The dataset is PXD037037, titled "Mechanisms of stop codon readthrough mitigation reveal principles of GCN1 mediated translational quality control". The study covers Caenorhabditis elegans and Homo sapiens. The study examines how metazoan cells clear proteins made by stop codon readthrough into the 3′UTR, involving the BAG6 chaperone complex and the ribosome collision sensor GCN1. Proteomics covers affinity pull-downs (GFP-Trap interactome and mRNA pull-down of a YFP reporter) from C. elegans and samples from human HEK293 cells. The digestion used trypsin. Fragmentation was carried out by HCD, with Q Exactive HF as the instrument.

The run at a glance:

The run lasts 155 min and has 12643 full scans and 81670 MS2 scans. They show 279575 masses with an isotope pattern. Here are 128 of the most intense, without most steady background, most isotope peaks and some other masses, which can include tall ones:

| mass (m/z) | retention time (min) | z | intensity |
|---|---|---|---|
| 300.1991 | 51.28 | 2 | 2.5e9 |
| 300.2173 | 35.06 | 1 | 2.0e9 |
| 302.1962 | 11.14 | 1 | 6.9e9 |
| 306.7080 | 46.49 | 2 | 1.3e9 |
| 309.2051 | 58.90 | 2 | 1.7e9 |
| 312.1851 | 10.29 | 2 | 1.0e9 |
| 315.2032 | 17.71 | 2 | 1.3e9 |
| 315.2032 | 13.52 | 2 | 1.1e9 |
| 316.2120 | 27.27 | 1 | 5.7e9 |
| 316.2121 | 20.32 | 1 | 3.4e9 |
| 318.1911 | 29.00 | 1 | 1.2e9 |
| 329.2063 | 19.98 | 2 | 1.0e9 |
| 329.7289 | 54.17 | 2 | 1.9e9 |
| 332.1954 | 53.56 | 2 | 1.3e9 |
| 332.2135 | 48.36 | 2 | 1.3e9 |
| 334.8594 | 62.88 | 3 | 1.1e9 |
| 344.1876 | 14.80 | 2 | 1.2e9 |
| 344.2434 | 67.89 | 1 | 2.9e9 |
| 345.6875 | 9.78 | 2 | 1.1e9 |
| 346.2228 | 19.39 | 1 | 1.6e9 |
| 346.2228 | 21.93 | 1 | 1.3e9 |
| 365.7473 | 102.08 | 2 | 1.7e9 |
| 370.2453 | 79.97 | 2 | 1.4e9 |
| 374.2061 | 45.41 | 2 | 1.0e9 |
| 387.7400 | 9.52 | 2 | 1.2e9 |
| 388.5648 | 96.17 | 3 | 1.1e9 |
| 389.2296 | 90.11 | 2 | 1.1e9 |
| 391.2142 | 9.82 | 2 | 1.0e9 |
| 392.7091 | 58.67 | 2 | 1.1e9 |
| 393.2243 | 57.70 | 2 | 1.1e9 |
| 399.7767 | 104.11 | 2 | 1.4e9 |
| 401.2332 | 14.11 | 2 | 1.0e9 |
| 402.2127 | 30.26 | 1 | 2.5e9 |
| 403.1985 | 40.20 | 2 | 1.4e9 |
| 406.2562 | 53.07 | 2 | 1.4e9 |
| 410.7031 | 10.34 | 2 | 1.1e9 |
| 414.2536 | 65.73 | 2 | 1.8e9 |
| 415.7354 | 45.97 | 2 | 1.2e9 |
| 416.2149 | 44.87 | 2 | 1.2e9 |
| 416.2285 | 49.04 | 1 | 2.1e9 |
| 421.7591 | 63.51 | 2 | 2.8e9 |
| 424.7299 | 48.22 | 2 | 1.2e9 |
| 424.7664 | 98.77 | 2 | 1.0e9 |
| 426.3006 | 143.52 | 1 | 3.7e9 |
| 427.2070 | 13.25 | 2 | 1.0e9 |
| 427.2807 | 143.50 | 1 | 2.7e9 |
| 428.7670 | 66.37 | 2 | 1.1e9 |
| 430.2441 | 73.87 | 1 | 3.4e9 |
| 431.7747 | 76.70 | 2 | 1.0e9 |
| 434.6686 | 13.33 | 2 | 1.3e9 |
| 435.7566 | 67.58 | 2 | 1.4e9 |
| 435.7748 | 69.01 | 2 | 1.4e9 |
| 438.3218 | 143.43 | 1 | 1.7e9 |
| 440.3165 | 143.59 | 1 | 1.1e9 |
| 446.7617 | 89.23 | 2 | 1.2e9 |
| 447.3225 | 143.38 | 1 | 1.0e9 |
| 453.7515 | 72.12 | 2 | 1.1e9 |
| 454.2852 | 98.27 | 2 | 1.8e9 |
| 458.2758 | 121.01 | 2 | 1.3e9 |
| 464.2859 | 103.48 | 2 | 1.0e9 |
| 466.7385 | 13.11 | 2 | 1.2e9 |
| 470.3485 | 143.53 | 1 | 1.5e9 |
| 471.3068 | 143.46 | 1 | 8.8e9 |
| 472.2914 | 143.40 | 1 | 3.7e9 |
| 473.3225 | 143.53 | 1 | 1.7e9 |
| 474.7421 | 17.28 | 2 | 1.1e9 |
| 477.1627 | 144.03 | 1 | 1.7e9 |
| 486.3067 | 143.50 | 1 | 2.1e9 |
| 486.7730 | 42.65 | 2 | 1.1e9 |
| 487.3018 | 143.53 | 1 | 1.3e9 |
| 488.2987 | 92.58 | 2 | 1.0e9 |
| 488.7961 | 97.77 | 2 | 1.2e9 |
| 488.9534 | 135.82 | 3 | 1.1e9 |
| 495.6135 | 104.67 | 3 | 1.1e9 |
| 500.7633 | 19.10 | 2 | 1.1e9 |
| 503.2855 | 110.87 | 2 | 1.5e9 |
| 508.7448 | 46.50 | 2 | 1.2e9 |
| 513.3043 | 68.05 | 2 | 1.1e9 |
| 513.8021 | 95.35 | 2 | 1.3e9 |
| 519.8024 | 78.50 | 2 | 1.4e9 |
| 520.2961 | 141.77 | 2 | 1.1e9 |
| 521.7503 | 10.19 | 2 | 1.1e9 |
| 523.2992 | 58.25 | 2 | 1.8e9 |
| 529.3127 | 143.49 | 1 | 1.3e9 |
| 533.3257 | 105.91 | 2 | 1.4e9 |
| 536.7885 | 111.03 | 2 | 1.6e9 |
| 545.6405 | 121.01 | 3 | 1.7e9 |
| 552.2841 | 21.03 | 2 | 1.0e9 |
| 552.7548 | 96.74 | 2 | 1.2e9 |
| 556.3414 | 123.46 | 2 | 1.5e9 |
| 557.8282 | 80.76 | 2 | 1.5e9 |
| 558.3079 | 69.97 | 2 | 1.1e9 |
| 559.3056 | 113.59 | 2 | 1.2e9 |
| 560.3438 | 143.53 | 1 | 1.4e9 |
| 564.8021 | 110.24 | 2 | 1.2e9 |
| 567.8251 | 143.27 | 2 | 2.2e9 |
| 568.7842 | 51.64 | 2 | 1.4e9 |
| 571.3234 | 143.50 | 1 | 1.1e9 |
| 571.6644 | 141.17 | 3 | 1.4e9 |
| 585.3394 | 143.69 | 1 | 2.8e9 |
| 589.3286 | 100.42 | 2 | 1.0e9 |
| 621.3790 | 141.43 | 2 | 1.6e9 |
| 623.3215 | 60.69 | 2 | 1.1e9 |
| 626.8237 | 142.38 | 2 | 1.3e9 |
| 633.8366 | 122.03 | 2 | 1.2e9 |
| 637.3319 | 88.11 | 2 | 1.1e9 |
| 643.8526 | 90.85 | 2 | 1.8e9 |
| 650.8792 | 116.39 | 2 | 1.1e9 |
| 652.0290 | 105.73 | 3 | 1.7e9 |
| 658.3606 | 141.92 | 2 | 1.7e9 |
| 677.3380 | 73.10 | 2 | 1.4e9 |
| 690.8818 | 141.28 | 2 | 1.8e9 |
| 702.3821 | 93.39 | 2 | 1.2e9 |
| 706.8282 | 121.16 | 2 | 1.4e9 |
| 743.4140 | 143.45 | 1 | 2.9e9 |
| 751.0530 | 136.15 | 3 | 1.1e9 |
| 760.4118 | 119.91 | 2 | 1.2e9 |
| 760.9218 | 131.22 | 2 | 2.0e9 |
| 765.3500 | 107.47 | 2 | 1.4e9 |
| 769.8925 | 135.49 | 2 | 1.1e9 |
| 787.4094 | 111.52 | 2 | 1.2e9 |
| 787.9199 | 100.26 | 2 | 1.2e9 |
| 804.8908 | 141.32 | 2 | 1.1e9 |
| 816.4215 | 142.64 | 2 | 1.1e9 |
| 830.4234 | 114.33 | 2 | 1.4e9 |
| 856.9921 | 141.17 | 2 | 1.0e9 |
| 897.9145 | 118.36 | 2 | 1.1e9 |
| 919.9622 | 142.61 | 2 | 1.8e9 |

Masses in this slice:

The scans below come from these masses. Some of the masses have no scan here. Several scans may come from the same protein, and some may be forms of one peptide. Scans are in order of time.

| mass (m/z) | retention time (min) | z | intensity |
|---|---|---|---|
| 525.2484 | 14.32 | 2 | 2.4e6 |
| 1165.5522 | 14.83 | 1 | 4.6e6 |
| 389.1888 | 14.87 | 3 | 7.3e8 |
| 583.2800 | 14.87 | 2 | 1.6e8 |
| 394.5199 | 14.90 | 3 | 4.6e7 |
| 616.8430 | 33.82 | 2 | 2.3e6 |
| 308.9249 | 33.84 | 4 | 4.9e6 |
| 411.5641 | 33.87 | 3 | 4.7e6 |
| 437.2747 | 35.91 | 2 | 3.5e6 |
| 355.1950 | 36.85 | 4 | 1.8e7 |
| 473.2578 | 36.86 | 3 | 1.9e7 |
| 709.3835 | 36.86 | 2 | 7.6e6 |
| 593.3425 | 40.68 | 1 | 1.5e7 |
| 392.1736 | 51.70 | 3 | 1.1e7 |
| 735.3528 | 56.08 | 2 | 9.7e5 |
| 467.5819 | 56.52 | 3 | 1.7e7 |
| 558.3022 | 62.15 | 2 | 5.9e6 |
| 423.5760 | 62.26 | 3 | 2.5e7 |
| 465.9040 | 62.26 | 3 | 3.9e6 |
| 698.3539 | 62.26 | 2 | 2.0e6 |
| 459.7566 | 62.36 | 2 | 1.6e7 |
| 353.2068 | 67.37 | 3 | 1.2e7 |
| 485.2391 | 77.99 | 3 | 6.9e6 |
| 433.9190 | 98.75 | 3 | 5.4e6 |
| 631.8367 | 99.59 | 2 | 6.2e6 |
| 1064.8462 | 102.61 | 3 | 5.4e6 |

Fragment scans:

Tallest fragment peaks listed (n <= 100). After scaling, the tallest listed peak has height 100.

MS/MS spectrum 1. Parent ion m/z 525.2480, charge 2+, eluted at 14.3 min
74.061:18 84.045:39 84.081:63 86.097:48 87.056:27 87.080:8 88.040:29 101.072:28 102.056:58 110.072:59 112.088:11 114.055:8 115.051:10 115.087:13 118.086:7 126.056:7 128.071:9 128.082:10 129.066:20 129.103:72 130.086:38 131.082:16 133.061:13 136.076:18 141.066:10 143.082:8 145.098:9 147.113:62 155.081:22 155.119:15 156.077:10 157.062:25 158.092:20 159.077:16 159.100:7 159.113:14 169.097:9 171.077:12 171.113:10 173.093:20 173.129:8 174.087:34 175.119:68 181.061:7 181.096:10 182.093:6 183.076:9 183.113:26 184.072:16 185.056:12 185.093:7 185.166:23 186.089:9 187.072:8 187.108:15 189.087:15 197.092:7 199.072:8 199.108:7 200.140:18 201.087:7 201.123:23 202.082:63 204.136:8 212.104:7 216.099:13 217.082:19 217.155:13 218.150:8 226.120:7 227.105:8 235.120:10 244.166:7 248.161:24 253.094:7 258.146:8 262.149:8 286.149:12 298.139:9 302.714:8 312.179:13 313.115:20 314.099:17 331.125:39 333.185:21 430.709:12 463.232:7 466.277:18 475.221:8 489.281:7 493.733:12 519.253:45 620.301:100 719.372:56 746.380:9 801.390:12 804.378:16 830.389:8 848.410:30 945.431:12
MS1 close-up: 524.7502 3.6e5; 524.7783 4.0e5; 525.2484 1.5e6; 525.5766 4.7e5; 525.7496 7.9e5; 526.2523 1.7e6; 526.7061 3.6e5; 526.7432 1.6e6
Best candidate: NSEVTGEASR
ID confidence: 99%
Interpreted peaks: {"y1": 175.119, "y2": 262.149, "y3": 333.185, "y5": 519.253, "y6": 620.301, "y7": 719.372, "y8": 848.410, "b2": 202.082, "b3": 331.125, "y1-NH3": 158.092, "b2-H2O": 184.072, "b2-NH3": 185.056, "b3-H2O": 313.115, "b3-NH3": 314.099, "a1": 87.056, "a2": 174.087, "VTG internal": 258.146, "immonium T": 74.061, "immonium E-H2O": 84.045, "immonium E": 102.056, "immonium R-NH3": 112.088}

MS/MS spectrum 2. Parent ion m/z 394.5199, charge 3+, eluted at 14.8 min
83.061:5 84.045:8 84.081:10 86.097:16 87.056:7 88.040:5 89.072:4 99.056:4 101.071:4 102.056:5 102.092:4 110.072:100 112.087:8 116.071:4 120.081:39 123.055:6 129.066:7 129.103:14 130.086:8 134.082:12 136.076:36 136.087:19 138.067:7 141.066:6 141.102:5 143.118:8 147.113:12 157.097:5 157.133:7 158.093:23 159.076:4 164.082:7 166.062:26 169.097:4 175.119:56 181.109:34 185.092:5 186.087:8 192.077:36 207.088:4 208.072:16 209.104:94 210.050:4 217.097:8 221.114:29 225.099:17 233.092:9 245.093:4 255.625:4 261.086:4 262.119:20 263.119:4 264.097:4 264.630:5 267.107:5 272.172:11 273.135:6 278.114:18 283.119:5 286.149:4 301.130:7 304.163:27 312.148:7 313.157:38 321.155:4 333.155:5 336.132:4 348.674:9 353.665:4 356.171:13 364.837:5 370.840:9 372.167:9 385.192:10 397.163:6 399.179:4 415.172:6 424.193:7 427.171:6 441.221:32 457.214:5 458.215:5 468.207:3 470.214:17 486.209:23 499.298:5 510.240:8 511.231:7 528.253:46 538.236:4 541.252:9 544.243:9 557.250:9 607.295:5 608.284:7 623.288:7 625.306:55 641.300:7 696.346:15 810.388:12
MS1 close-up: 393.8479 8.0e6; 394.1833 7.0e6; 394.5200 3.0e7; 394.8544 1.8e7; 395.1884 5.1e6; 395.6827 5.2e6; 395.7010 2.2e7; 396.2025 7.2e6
Best candidate: AH[Oxidation]FNAPSHER
ID confidence: 70%
Interpreted peaks: {"y1": 175.119, "y2": 304.163, "y3": 441.221, "y3²⁺": 221.114, "y4": 528.253, "y4²⁺": 264.630, "y5": 625.306, "y5²⁺": 313.157, "y6": 696.346, "y6²⁺": 348.674, "y7": 810.388, "y9³⁺": 370.840, "b2": 225.099, "b3": 372.167, "b4": 486.209, "b5": 557.250, "y1-NH3": 158.093, "y2-H2O": 286.149, "y3-NH3": 424.193, "y4-H2O": 510.240, "y4-NH3": 511.231, "y4-H2O²⁺": 255.625, "y5-H2O": 607.295, "y5-NH3": 608.284, "b2-H2O": 207.088, "a4": 458.215, "AP-CO internal": 141.102, "PS-CO internal": 157.097, "AP internal": 169.097, "PS internal": 185.092, "NA internal": 186.087, "FN internal": 262.119, "HE internal": 267.107, "H[Oxidation]F-CO internal": 273.135, "H[Oxidation]F internal": 301.130, "FNA internal": 333.155, "H[Oxidation]FN internal": 415.172, "immonium E-H2O": 84.045, "immonium N": 87.056, "immonium E": 102.056, "immonium H": 110.072, "immonium R-NH3": 112.087, "immonium F": 120.081}

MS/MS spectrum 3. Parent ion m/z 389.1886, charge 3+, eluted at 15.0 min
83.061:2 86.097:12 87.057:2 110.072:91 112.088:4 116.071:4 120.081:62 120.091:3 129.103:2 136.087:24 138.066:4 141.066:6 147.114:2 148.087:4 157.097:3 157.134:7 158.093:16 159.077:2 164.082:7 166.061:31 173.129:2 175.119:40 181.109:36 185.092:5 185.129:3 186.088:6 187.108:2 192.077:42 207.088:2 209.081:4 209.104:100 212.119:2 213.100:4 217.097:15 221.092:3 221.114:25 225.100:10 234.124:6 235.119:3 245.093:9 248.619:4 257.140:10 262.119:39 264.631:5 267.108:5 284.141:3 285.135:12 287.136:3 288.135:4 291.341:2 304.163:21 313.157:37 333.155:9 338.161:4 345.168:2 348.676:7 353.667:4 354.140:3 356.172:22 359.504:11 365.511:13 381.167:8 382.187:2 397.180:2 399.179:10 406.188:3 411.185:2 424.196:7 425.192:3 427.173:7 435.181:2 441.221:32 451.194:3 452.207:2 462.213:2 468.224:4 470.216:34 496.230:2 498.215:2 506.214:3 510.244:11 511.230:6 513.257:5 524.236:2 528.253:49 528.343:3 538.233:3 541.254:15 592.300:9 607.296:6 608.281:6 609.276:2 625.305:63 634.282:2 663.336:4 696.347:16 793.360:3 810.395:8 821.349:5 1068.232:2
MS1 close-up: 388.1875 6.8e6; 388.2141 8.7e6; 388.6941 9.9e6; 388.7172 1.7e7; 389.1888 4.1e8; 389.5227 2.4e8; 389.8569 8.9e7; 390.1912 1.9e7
Best candidate: AHFNAPSHER
ID confidence: 99%
Interpreted peaks: {"y1": 175.119, "y2": 304.163, "y3": 441.221, "y3²⁺": 221.114, "y4": 528.253, "y4²⁺": 264.631, "y5": 625.305, "y5²⁺": 313.157, "y6": 696.347, "y6²⁺": 348.676, "y7": 810.395, "y9³⁺": 365.511, "b2": 209.104, "b3": 356.172, "b4": 470.216, "b5": 541.254, "y1-NH3": 158.093, "y2-NH3": 287.136, "y3-NH3": 424.196, "y4-H2O": 510.244, "y4-NH3": 511.230, "y5-H2O": 607.296, "y5-NH3": 608.281, "y7-NH3": 793.360, "y7-NH3²⁺": 397.180, "b3-H2O": 338.161, "b4-H2O": 452.207, "a2": 181.109, "a5": 513.257, "PS-CO internal": 157.097, "PS internal": 185.092, "NA internal": 186.088, "SH-H2O internal": 207.088, "SH internal": 225.100, "FN-CO internal": 234.124, "HF-CO internal": 257.140, "FN internal": 262.119, "HE internal": 267.108, "HF internal": 285.135, "FNA internal": 333.155, "SHE internal": 354.140, "HFN internal": 399.179, "PSHE internal": 451.194, "immonium N": 87.057, "immonium H": 110.072, "immonium R-NH3": 112.088, "immonium F": 120.081}

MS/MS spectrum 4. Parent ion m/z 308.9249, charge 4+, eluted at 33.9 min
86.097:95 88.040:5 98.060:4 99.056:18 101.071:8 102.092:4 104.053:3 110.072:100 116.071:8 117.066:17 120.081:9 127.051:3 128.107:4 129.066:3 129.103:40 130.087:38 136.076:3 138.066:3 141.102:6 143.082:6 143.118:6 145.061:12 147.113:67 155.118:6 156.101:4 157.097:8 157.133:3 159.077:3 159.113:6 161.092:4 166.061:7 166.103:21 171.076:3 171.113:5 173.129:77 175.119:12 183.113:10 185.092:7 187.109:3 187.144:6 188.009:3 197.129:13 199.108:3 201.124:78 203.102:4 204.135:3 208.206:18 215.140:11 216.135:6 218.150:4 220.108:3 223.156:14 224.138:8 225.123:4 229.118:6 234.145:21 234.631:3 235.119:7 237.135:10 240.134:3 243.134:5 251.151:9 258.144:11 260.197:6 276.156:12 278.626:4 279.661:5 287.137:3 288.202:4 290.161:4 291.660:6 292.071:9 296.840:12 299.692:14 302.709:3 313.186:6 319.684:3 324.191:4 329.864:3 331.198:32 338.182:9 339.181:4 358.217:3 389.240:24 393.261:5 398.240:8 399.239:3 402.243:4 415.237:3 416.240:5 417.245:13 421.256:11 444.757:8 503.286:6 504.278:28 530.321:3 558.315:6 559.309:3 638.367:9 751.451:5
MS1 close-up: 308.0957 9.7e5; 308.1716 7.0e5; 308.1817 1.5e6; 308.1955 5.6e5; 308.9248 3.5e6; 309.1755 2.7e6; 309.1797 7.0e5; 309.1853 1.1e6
Best candidate: GSTVHIGIHPSK
ID confidence: 99%
Interpreted peaks: {"y1": 147.113, "y2": 234.145, "y3": 331.198, "y3²⁺": 166.103, "y4²⁺": 234.631, "y6": 638.367, "y6²⁺": 319.684, "y7": 751.451, "y7³⁺": 251.151, "y8²⁺": 444.757, "y8³⁺": 296.840, "y9³⁺": 329.864, "b2": 145.061, "y1-H2O": 129.103, "y1-NH3": 130.087, "y2-H2O": 216.135, "y3-H2O": 313.186, "y3-H2O²⁺": 157.097, "b2-H2O": 127.051, "a2": 117.066, "IG-CO internal": 143.118, "IG internal": 171.113, "TV-CO internal": 173.129, "TV-H2O internal": 183.113, "PS internal": 185.092, "TV internal": 201.124, "HP internal": 235.119, "VH internal": 237.135, "TVH internal": 338.182, "HIGI internal": 421.256, "immonium L/I": 86.097, "immonium H": 110.072}

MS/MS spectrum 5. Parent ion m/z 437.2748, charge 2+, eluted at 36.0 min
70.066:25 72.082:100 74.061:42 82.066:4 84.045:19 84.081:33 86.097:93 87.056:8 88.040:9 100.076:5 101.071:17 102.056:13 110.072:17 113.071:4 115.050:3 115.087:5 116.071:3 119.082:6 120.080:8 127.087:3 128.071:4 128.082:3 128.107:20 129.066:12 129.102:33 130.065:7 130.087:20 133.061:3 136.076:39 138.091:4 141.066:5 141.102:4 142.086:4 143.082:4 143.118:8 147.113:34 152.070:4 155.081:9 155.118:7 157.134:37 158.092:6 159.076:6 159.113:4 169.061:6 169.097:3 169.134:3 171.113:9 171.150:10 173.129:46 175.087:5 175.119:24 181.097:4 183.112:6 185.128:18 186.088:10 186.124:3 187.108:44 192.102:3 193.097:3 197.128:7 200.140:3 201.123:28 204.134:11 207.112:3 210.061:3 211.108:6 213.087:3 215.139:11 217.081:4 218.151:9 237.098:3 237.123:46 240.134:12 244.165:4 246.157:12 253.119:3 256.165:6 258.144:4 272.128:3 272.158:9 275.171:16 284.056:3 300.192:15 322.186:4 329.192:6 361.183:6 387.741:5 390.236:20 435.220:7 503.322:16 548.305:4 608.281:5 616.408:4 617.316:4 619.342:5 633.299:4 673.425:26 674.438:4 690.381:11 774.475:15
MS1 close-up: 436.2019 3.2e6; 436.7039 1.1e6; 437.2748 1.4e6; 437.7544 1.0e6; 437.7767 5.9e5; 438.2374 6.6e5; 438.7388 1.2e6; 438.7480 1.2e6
Best candidate: VTGILK[Carboxymethyl]GK
ID confidence: 75%
Interpreted peaks: {"y1": 147.113, "y2": 204.134, "y3": 390.236, "y4": 503.322, "y5": 616.408, "y6": 673.425, "y7": 774.475, "y7²⁺": 387.741, "b2": 201.123, "b3": 258.144, "y1-H2O": 129.102, "y1-NH3": 130.087, "y2-H2O": 186.124, "y2-NH3": 187.108, "y5-NH3²⁺": 300.192, "b2-H2O": 183.112, "b3-H2O": 240.134, "a2": 173.129, "immonium V": 72.082, "immonium T": 74.061, "immonium K-NH3": 84.081, "immonium L/I": 86.097}

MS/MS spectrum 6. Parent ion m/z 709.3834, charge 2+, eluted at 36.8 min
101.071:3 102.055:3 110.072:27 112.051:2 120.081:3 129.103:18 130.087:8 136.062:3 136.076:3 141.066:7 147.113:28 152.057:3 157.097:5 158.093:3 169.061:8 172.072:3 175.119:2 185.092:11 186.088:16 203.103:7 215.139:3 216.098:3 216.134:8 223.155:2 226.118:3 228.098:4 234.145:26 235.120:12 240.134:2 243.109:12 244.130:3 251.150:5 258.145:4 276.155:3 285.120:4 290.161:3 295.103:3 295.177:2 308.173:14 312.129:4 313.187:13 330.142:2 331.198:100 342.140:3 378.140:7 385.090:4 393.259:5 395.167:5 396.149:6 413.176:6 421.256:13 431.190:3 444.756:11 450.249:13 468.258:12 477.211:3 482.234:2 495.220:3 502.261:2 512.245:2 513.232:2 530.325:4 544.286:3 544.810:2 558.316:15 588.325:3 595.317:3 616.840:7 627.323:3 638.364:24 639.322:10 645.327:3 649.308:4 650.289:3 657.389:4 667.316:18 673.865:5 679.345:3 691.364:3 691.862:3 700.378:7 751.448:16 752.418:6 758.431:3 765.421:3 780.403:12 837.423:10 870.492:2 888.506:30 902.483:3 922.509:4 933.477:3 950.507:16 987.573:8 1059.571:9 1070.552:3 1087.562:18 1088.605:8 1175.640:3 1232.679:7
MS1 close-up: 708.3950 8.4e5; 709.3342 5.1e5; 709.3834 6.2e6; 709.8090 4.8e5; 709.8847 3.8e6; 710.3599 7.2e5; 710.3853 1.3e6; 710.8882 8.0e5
Compared with scan 4, the neutral mass is about 185.08 Da heavier. Shared peaks include that scan's y1, y2, y3, y6, y7 and y8²⁺. Moved by the same mass: that scan's b2 to 330.142 (b4 here).
Best candidate: ANGSTVHIGIHPSK
ID confidence: 99%
Interpreted peaks: {"y1": 147.113, "y2": 234.145, "y3": 331.198, "y4": 468.258, "y6": 638.364, "y7": 751.448, "y8": 888.506, "y8²⁺": 444.756, "y9": 987.573, "y10²⁺": 544.810, "y11": 1175.640, "y11²⁺": 588.325, "y12": 1232.679, "y12²⁺": 616.840, "y13²⁺": 673.865, "b2": 186.088, "b3": 243.109, "b4": 330.142, "b5": 431.190, "b7": 667.316, "b8": 780.403, "b9": 837.423, "b10": 950.507, "b11": 1087.562, "b11²⁺": 544.286, "y1-H2O": 129.103, "y1-NH3": 130.087, "y2-H2O": 216.134, "y3-H2O": 313.187, "y4-H2O": 450.249, "y8-H2O": 870.492, "b2-NH3": 169.061, "b4-H2O": 312.129, "b5-H2O": 413.176, "b6-H2O": 512.245, "b6-NH3": 513.232, "b7-H2O": 649.308, "b7-NH3": 650.289, "b10-NH3": 933.477, "b11-NH3": 1070.552, "b13-H2O²⁺": 627.323, "a2": 158.093, "a7": 639.322, "a10": 922.509, "a11": 1059.571, "precursor-H2O²⁺": 700.378, "PS-CO internal": 157.097, "NG internal": 172.072, "PS internal": 185.092, "HI-CO internal": 223.155, "HP internal": 235.120, "HI internal": 251.150, "HIG internal": 308.173, "HIGI internal": 421.256, "immonium H": 110.072}

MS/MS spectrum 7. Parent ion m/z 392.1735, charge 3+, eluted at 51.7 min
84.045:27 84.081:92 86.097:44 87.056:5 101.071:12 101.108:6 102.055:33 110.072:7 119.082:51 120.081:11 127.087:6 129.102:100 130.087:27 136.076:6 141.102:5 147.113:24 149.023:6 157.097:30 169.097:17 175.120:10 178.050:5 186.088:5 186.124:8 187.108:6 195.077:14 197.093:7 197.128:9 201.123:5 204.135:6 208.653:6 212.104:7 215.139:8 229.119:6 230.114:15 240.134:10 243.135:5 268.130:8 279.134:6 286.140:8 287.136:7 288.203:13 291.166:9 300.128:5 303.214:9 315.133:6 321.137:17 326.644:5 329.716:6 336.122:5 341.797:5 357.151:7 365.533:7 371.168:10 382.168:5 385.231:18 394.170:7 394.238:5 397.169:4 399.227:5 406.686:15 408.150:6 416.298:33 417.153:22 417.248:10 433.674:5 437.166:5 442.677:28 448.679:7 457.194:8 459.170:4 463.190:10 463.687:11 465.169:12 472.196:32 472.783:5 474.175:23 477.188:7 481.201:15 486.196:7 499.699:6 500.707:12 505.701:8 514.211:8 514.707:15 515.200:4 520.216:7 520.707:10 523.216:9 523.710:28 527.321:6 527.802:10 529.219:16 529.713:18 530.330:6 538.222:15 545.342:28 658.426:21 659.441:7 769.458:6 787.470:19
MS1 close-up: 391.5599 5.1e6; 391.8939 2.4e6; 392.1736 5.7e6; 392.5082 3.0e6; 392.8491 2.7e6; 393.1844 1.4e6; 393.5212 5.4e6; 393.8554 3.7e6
Best candidate: VNPFVSSDSGK with a calcium ion in place of two protons (+37.947 Da) (unlocalised)
ID confidence: 40%
Interpreted peaks: {"y1": 147.113, "y2": 204.135, "y3": 291.166, "y9²⁺": 481.201, "y9³⁺": 321.137, "y10²⁺": 538.222, "y1-H2O": 129.102, "y1-NH3": 130.087, "y2-NH3": 187.108, "y9-H2O²⁺": 472.196, "y10-H2O²⁺": 529.219, "y10-NH3²⁺": 529.713, "b2-NH3": 197.093, "a2": 186.124, "immonium K-NH3": 84.081, "immonium N": 87.056, "immonium K": 101.108, "immonium F": 120.081}

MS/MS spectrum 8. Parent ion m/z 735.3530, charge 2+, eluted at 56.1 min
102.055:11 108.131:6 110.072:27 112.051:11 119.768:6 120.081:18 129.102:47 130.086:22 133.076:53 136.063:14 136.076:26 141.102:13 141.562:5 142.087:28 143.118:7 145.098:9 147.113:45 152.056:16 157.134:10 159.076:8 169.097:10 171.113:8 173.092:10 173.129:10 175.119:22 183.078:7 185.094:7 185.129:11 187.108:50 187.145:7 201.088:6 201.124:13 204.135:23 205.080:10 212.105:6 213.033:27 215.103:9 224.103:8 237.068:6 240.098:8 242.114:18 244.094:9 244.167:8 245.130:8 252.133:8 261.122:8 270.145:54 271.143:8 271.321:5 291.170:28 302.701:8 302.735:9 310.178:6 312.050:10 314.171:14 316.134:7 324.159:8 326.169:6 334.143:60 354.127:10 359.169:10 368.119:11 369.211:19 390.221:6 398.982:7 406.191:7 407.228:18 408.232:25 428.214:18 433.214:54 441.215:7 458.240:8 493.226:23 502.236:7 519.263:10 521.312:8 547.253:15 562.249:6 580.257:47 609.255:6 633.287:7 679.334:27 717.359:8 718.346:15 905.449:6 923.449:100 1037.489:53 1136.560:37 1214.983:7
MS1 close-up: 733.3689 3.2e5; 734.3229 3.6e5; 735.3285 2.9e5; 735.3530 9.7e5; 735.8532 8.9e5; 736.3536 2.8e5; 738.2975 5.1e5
Best candidate: M[Oxidation]K[Carboxymethyl]VNPFVSSDSGK
ID confidence: 75%
Interpreted peaks: {"y1": 147.113, "y2": 204.135, "y3": 291.170, "y4": 406.191, "y5": 493.226, "y6": 580.257, "y7": 679.334, "y9": 923.449, "y10": 1037.489, "y11": 1136.560, "b2": 334.143, "b3": 433.214, "b4": 547.253, "y1-H2O": 129.102, "y1-NH3": 130.086, "y2-NH3": 187.108, "y6-H2O": 562.249, "y9-H2O": 905.449, "b2-CH4SO": 270.145, "b2-H2O": 316.134, "b3-CH4SO": 369.211, "a4": 519.263, "NP internal": 212.105, "PF internal": 245.130, "NPF internal": 359.169, "VNPF internal": 458.240, "PFVSSD internal": 633.287, "immonium F": 120.081}

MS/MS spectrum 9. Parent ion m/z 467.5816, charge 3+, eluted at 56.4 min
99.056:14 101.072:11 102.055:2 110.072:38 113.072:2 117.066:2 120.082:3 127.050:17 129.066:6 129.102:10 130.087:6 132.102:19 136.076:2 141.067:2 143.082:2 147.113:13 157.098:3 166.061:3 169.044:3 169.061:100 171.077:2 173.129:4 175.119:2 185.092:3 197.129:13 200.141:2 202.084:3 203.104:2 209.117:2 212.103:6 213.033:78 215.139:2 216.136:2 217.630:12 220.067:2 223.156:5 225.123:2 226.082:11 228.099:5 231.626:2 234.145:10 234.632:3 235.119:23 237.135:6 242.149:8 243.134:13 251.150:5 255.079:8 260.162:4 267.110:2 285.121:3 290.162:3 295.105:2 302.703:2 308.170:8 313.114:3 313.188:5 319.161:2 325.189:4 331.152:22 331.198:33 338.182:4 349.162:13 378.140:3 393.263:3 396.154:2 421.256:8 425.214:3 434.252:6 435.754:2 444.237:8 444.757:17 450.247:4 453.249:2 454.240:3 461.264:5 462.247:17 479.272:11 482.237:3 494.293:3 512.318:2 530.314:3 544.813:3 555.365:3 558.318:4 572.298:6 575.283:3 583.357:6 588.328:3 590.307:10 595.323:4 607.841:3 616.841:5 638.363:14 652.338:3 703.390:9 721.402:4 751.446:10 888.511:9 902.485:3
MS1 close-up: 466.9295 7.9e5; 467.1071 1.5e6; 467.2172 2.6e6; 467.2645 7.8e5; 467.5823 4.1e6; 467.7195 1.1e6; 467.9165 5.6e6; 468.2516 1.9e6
Compared with scan 6, the neutral mass is about 17.03 Da lighter. Recurring here: scan 6's y3, y6, y7, y8, y8²⁺, y10²⁺, y11²⁺ and y12²⁺. Shifted by that mass: scan 6's b2 to 169.061, b3 to 226.082, b4 to 313.114.
Best candidate: AN[Ammonia-loss]GSTVHIGIHPSK
ID confidence: 75%
Interpreted peaks: {"y1": 147.113, "y2": 234.145, "y3": 331.198, "y4²⁺": 234.632, "y6": 638.363, "y7": 751.446, "y8": 888.511, "y8²⁺": 444.757, "y9²⁺": 494.293, "y10²⁺": 544.813, "y11²⁺": 588.328, "y12²⁺": 616.841, "b2": 169.061, "b3": 226.082, "b4": 313.114, "y1-H2O": 129.102, "y1-NH3": 130.087, "y2-H2O": 216.136, "y3-H2O": 313.188, "y3-H2O²⁺": 157.098, "y4-H2O": 450.247, "y8-H2O²⁺": 435.754, "y12-H2O²⁺": 607.841, "b4-H2O": 295.105, "b5-H2O": 396.154, "a2": 141.067, "a4": 285.121, "HIG internal": 308.170, "TVH internal": 338.182, "HIGI internal": 421.256, "STVH internal": 425.214, "immonium H": 110.072}

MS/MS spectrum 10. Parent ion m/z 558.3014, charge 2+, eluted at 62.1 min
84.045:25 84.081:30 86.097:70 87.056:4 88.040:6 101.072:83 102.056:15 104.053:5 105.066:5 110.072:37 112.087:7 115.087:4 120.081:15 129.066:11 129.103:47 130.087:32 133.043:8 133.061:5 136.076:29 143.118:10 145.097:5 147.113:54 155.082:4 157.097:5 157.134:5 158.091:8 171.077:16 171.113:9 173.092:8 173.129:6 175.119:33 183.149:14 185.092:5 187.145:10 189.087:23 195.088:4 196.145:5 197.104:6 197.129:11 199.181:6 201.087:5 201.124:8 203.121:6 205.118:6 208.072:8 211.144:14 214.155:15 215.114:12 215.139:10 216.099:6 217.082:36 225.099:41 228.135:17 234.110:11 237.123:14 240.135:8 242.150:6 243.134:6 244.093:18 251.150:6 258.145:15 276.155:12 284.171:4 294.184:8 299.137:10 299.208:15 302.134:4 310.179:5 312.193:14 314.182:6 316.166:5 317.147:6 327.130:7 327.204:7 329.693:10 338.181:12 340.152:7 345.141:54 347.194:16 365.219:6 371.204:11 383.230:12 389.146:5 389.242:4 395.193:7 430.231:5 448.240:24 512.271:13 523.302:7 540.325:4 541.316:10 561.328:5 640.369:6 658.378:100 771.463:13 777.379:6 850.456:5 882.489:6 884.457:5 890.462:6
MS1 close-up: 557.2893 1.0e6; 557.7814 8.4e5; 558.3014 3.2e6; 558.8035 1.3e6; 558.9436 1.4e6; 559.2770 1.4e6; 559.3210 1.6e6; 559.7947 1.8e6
Best candidate: TDQIPLTAEK
ID confidence: 99%
Interpreted peaks: {"y1": 147.113, "y2": 276.155, "y3": 347.194, "y4": 448.240, "y5": 561.328, "y6": 658.378, "y6²⁺": 329.693, "y7": 771.463, "b2": 217.082, "b3": 345.141, "y1-H2O": 129.103, "y1-NH3": 130.087, "y2-H2O": 258.145, "y4-H2O": 430.231, "y6-H2O": 640.369, "y8-NH3": 882.489, "b3-H2O": 327.130, "a2": 189.087, "a3": 317.147, "PLT-H2O internal": 294.184, "TAE internal": 302.134, "PLT internal": 312.193, "PLTA internal": 383.230, "PLTAE internal": 512.271, "immonium E-H2O": 84.045, "immonium K-NH3": 84.081, "immonium L/I": 86.097, "immonium D": 88.040, "immonium Q": 101.072, "immonium E": 102.056}

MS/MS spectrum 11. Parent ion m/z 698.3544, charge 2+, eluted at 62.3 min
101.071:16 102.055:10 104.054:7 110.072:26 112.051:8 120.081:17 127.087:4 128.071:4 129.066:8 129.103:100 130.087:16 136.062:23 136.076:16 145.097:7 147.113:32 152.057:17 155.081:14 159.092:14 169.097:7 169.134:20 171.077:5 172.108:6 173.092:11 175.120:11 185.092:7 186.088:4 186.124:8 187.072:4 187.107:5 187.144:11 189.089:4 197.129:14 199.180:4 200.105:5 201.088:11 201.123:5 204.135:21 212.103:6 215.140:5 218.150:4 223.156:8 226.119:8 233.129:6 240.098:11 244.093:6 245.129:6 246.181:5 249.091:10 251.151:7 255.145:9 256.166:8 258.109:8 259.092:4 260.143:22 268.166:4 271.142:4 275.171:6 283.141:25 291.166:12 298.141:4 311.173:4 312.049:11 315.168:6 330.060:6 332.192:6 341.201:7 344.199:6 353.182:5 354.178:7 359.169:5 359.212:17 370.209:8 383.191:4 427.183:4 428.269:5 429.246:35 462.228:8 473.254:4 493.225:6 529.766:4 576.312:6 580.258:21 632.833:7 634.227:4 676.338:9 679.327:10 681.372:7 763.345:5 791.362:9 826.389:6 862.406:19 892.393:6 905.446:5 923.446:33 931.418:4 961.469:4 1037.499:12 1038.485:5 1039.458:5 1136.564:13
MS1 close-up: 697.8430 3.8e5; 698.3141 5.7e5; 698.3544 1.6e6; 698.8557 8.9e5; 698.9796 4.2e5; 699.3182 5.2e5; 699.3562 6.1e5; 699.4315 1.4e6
Best candidate: MKVNPFVSSDSGK
ID confidence: 99%
Interpreted peaks: {"y1": 147.113, "y2": 204.135, "y3": 291.166, "y5": 493.225, "y6": 580.258, "y7": 679.327, "y8": 826.389, "y9": 923.446, "y9²⁺": 462.228, "y10": 1037.499, "y11": 1136.564, "y12²⁺": 632.833, "b2": 260.143, "b3": 359.212, "b4": 473.254, "y1-H2O": 129.103, "y1-NH3": 130.087, "y2-H2O": 186.124, "y2-NH3": 187.107, "y9-H2O": 905.446, "b3-H2O": 341.201, "VNP internal": 311.173, "PFV internal": 344.199, "NPF internal": 359.169, "immonium M": 104.054, "immonium F": 120.081}

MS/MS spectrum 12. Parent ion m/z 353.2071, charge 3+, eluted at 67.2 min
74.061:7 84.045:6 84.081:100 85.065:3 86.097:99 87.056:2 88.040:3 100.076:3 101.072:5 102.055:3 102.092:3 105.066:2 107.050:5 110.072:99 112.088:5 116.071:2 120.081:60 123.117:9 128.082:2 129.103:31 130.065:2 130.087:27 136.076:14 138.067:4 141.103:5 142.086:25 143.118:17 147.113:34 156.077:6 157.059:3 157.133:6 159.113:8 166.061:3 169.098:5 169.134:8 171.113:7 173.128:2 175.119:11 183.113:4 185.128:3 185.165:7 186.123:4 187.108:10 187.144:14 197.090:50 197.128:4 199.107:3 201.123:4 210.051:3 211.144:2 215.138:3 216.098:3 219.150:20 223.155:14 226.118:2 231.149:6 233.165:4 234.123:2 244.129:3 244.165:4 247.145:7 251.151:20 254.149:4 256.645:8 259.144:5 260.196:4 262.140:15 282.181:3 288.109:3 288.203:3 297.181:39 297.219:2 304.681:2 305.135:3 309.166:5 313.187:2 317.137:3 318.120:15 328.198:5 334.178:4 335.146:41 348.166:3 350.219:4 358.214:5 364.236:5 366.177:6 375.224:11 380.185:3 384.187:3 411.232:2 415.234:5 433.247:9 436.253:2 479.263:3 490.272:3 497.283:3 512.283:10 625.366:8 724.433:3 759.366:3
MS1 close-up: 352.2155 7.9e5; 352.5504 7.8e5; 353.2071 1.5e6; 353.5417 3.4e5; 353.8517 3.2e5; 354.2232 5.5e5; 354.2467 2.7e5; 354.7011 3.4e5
Best candidate: K[Carboxymethyl]FVIHIDK
ID confidence: 75%
Interpreted peaks: {"y1": 147.113, "y1²⁺": 74.061, "y2": 262.140, "y3": 375.224, "y4": 512.283, "y4²⁺": 256.645, "y5": 625.366, "y5²⁺": 313.187, "y6": 724.433, "y7²⁺": 436.253, "b2": 334.178, "b3": 433.247, "y1-H2O": 129.103, "y1-NH3": 130.087, "y2-H2O": 244.129, "b3-H2O": 415.234, "a1": 159.113, "VIH internal": 350.219, "IHI internal": 364.236, "HID internal": 366.177, "IHID internal": 479.263, "FVIH internal": 497.283, "immonium K-NH3": 84.081, "immonium L/I": 86.097, "immonium D": 88.040, "immonium H": 110.072, "immonium F": 120.081}

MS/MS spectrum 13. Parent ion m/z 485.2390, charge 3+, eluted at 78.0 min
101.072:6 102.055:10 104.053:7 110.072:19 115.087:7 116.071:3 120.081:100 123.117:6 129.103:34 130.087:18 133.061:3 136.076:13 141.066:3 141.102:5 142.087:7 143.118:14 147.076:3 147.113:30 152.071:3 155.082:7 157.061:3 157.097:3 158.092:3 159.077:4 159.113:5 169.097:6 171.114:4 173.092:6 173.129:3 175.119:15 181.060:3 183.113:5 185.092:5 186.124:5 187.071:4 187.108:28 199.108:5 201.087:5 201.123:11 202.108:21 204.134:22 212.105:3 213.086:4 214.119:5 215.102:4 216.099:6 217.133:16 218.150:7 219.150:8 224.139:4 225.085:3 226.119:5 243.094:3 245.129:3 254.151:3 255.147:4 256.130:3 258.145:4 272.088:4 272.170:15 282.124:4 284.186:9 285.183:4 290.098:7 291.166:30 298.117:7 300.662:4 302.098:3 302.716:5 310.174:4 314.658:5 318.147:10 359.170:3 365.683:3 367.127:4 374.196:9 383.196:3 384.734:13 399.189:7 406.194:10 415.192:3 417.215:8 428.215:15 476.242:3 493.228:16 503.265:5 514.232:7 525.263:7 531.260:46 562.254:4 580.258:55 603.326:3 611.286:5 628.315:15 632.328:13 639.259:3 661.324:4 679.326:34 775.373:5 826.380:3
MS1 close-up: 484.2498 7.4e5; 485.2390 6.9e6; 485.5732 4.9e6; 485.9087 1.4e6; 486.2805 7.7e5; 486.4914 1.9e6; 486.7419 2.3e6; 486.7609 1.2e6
Compared with scan 11, the neutral mass is about 58.00 Da heavier. Shared peaks include scan 11's y1, y2, y3, y5, y6, y7 and y8. Shifted by that mass: scan 11's b2 to 318.147, b3 to 417.215, b4 to 531.260.
Best candidate: [Acetyl]-M[Oxidation]KVNPFVSSDSGK
ID confidence: 99%
Interpreted peaks: {"y1": 147.113, "y2": 204.134, "y3": 291.166, "y4": 406.194, "y5": 493.228, "y6": 580.258, "y7": 679.326, "y8": 826.380, "b2": 318.147, "b3": 417.215, "b4": 531.260, "b5": 628.315, "b5²⁺": 314.658, "b6": 775.373, "y1-H2O": 129.103, "y1-NH3": 130.087, "y2-H2O": 186.124, "y2-NH3": 187.108, "y6-H2O": 562.254, "y6-NH3²⁺": 282.124, "y7-H2O": 661.324, "b2-CH4SO": 254.151, "b4-NH3": 514.232, "b5-NH3": 611.286, "a4": 503.265, "NP internal": 212.105, "VN internal": 214.119, "PF-CO internal": 217.133, "PF internal": 245.129, "SSD-H2O internal": 272.088, "SSD internal": 290.098, "NPF internal": 359.170, "immonium M": 104.053, "immonium F": 120.081}

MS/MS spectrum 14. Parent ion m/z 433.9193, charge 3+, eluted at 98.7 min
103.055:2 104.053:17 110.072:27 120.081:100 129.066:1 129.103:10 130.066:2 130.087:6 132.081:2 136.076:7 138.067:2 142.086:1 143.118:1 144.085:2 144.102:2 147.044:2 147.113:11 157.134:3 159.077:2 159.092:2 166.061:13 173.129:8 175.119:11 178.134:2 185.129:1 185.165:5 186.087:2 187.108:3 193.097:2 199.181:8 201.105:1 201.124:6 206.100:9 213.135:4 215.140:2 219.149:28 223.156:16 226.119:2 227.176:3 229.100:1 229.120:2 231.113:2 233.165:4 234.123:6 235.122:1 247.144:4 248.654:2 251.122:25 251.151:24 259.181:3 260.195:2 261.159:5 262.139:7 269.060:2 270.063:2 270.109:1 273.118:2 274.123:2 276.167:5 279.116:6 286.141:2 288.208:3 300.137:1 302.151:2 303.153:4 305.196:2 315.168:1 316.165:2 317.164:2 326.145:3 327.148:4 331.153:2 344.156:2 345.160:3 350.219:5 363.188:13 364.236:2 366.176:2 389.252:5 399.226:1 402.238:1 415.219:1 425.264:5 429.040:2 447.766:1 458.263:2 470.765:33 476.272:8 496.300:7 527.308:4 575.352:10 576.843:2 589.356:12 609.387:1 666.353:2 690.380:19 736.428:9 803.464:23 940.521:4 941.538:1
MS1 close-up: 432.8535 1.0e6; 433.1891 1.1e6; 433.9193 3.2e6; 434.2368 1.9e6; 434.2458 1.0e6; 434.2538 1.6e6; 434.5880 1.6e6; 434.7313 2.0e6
Best candidate: FVIHIDK[Carboxymethyl]ITR
ID confidence: 75%
Interpreted peaks: {"y1": 175.119, "y2": 276.167, "y3": 389.252, "y4": 575.352, "y5": 690.380, "y6": 803.464, "y6²⁺": 402.238, "y7": 940.521, "y7²⁺": 470.765, "y8²⁺": 527.308, "y9²⁺": 576.843, "b2": 247.144, "a2": 219.149, "ID-CO internal": 201.124, "IT internal": 215.140, "IH-CO internal": 223.156, "ID internal": 229.120, "IH internal": 251.151, "VIH internal": 350.219, "IHI internal": 364.236, "HID internal": 366.176, "IDK[Carboxymethyl] internal": 415.219, "immonium H": 110.072, "immonium F": 120.081}

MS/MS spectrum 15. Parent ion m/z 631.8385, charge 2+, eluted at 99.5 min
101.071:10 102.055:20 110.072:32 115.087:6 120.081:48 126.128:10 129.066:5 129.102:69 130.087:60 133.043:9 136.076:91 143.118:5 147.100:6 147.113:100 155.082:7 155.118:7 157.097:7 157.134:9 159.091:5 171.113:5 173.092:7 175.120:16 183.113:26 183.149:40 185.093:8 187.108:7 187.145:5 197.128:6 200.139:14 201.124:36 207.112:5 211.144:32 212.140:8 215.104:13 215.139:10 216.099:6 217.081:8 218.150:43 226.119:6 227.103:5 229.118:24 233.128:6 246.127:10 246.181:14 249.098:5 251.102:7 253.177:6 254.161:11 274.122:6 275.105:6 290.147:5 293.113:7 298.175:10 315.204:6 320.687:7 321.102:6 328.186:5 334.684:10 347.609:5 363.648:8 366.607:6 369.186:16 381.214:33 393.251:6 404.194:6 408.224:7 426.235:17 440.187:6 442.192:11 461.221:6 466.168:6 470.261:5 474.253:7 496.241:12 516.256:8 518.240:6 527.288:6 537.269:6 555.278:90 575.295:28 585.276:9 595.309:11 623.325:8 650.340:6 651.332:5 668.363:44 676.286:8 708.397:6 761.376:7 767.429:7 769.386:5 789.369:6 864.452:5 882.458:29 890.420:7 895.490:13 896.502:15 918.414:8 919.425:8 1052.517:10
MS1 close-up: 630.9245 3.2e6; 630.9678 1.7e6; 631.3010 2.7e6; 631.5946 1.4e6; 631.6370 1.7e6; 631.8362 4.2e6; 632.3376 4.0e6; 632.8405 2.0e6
Best candidate: TNEPILEYRK
ID confidence: 25%
Interpreted peaks: {"y1": 147.113, "y4": 595.309, "y5": 708.397, "b2": 216.099, "b4": 442.192, "b5": 555.278, "b6": 668.363, "y1-H2O": 129.102, "y1-NH3": 130.087, "b5-H2O": 537.269, "b6-H2O": 650.340, "b6-NH3": 651.332, "precursor-NH3²⁺": 623.325, "immonium E": 102.055, "immonium Y": 136.076}

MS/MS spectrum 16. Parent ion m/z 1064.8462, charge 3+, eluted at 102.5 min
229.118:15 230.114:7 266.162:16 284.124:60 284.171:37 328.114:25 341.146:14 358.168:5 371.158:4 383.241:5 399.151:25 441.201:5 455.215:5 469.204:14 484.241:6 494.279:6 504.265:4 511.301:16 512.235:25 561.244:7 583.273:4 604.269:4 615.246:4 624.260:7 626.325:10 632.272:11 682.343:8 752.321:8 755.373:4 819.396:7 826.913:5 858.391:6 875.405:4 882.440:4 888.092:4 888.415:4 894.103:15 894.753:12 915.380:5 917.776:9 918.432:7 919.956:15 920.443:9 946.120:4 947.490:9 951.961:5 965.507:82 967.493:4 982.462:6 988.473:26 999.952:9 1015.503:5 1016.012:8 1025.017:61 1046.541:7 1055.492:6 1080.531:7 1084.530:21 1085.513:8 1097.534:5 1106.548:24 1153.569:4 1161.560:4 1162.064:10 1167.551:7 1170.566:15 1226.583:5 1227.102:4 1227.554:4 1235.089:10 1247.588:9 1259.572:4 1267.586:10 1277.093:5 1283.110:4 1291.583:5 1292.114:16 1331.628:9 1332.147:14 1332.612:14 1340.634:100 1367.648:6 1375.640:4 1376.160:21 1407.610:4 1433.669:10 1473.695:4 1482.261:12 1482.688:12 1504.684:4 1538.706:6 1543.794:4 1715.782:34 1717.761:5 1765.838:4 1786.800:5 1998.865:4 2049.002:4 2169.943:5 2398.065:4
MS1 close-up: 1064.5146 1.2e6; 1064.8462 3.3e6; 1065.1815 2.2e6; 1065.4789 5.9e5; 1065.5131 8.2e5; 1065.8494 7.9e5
Best candidate: unidentified

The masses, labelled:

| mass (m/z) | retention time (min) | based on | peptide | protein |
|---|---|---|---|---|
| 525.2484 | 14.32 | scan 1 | NSEVTGEASR | Serum response factor-binding protein 1 (G5EFM7) |
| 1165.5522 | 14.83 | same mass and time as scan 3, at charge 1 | AHFNAPSHER | rpl-26 |
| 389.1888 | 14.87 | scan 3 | AHFNAPSHER | rpl-26 |
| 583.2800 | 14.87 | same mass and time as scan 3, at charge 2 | AHFNAPSHER | rpl-26 |
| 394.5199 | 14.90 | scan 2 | AH[Oxidation]FNAPSHER (uncertain) | rpl-26, if the peptide is right |
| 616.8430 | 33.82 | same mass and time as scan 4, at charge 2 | GSTVHIGIHPSK | rpl-26 |
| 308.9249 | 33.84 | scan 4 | GSTVHIGIHPSK | rpl-26 |
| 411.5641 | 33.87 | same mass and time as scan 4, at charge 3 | GSTVHIGIHPSK | rpl-26 |
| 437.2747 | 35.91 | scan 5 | VTGILK[Carboxymethyl]GK (uncertain) | rpl-26, if the peptide is right |
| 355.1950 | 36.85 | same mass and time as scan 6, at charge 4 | ANGSTVHIGIHPSK | rpl-26 |
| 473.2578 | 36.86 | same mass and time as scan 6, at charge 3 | ANGSTVHIGIHPSK | rpl-26 |
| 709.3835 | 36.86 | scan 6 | ANGSTVHIGIHPSK | rpl-26 |
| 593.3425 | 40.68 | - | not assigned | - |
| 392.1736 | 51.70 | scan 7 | VNPFVSSDSGK and a calcium ion in place of two protons (+37.947 Da), position not fixed by the fragments (only a guess) | rpl-26, if the peptide is right |
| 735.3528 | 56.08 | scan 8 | M[Oxidation]K[Carboxymethyl]VNPFVSSDSGK (uncertain) | rpl-26, if the peptide is right |
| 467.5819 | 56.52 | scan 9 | AN[Ammonia-loss]GSTVHIGIHPSK (uncertain) | rpl-26, if the peptide is right |
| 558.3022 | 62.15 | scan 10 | TDQIPLTAEK | Serum response factor-binding protein 1 (G5EFM7) |
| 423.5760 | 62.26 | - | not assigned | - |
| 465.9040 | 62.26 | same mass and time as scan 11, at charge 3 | MKVNPFVSSDSGK | rpl-26 |
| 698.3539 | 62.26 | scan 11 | MKVNPFVSSDSGK | rpl-26 |
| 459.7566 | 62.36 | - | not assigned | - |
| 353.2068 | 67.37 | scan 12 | K[Carboxymethyl]FVIHIDK (uncertain) | rpl-26, if the peptide is right |
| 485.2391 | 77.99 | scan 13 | [Acetyl]-M[Oxidation]KVNPFVSSDSGK | rpl-26 |
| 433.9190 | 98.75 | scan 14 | FVIHIDK[Carboxymethyl]ITR (uncertain) | rpl-26, if the peptide is right |
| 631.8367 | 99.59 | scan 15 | TNEPILEYRK (only a guess) | alh-6, if the peptide is right |
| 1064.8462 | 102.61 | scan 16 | not assigned | - |

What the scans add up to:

- Scans 1 and 10: 2 peptides of Serum response factor-binding protein 1 (CELE_F18C12.3, G5EFM7). These scans cover residues 69-78 and 101-110 of its 545 residues.
- Scans 3, 4, 6, 11 and 13: 4 peptides of Large ribosomal subunit protein uL24 (rpl-26, Q19869). These scans cover residues 1-13, 17-26 and 89-102 of its 142 residues. Scans 2, 5, 7, 8, 9, 12 and 14 may belong here too.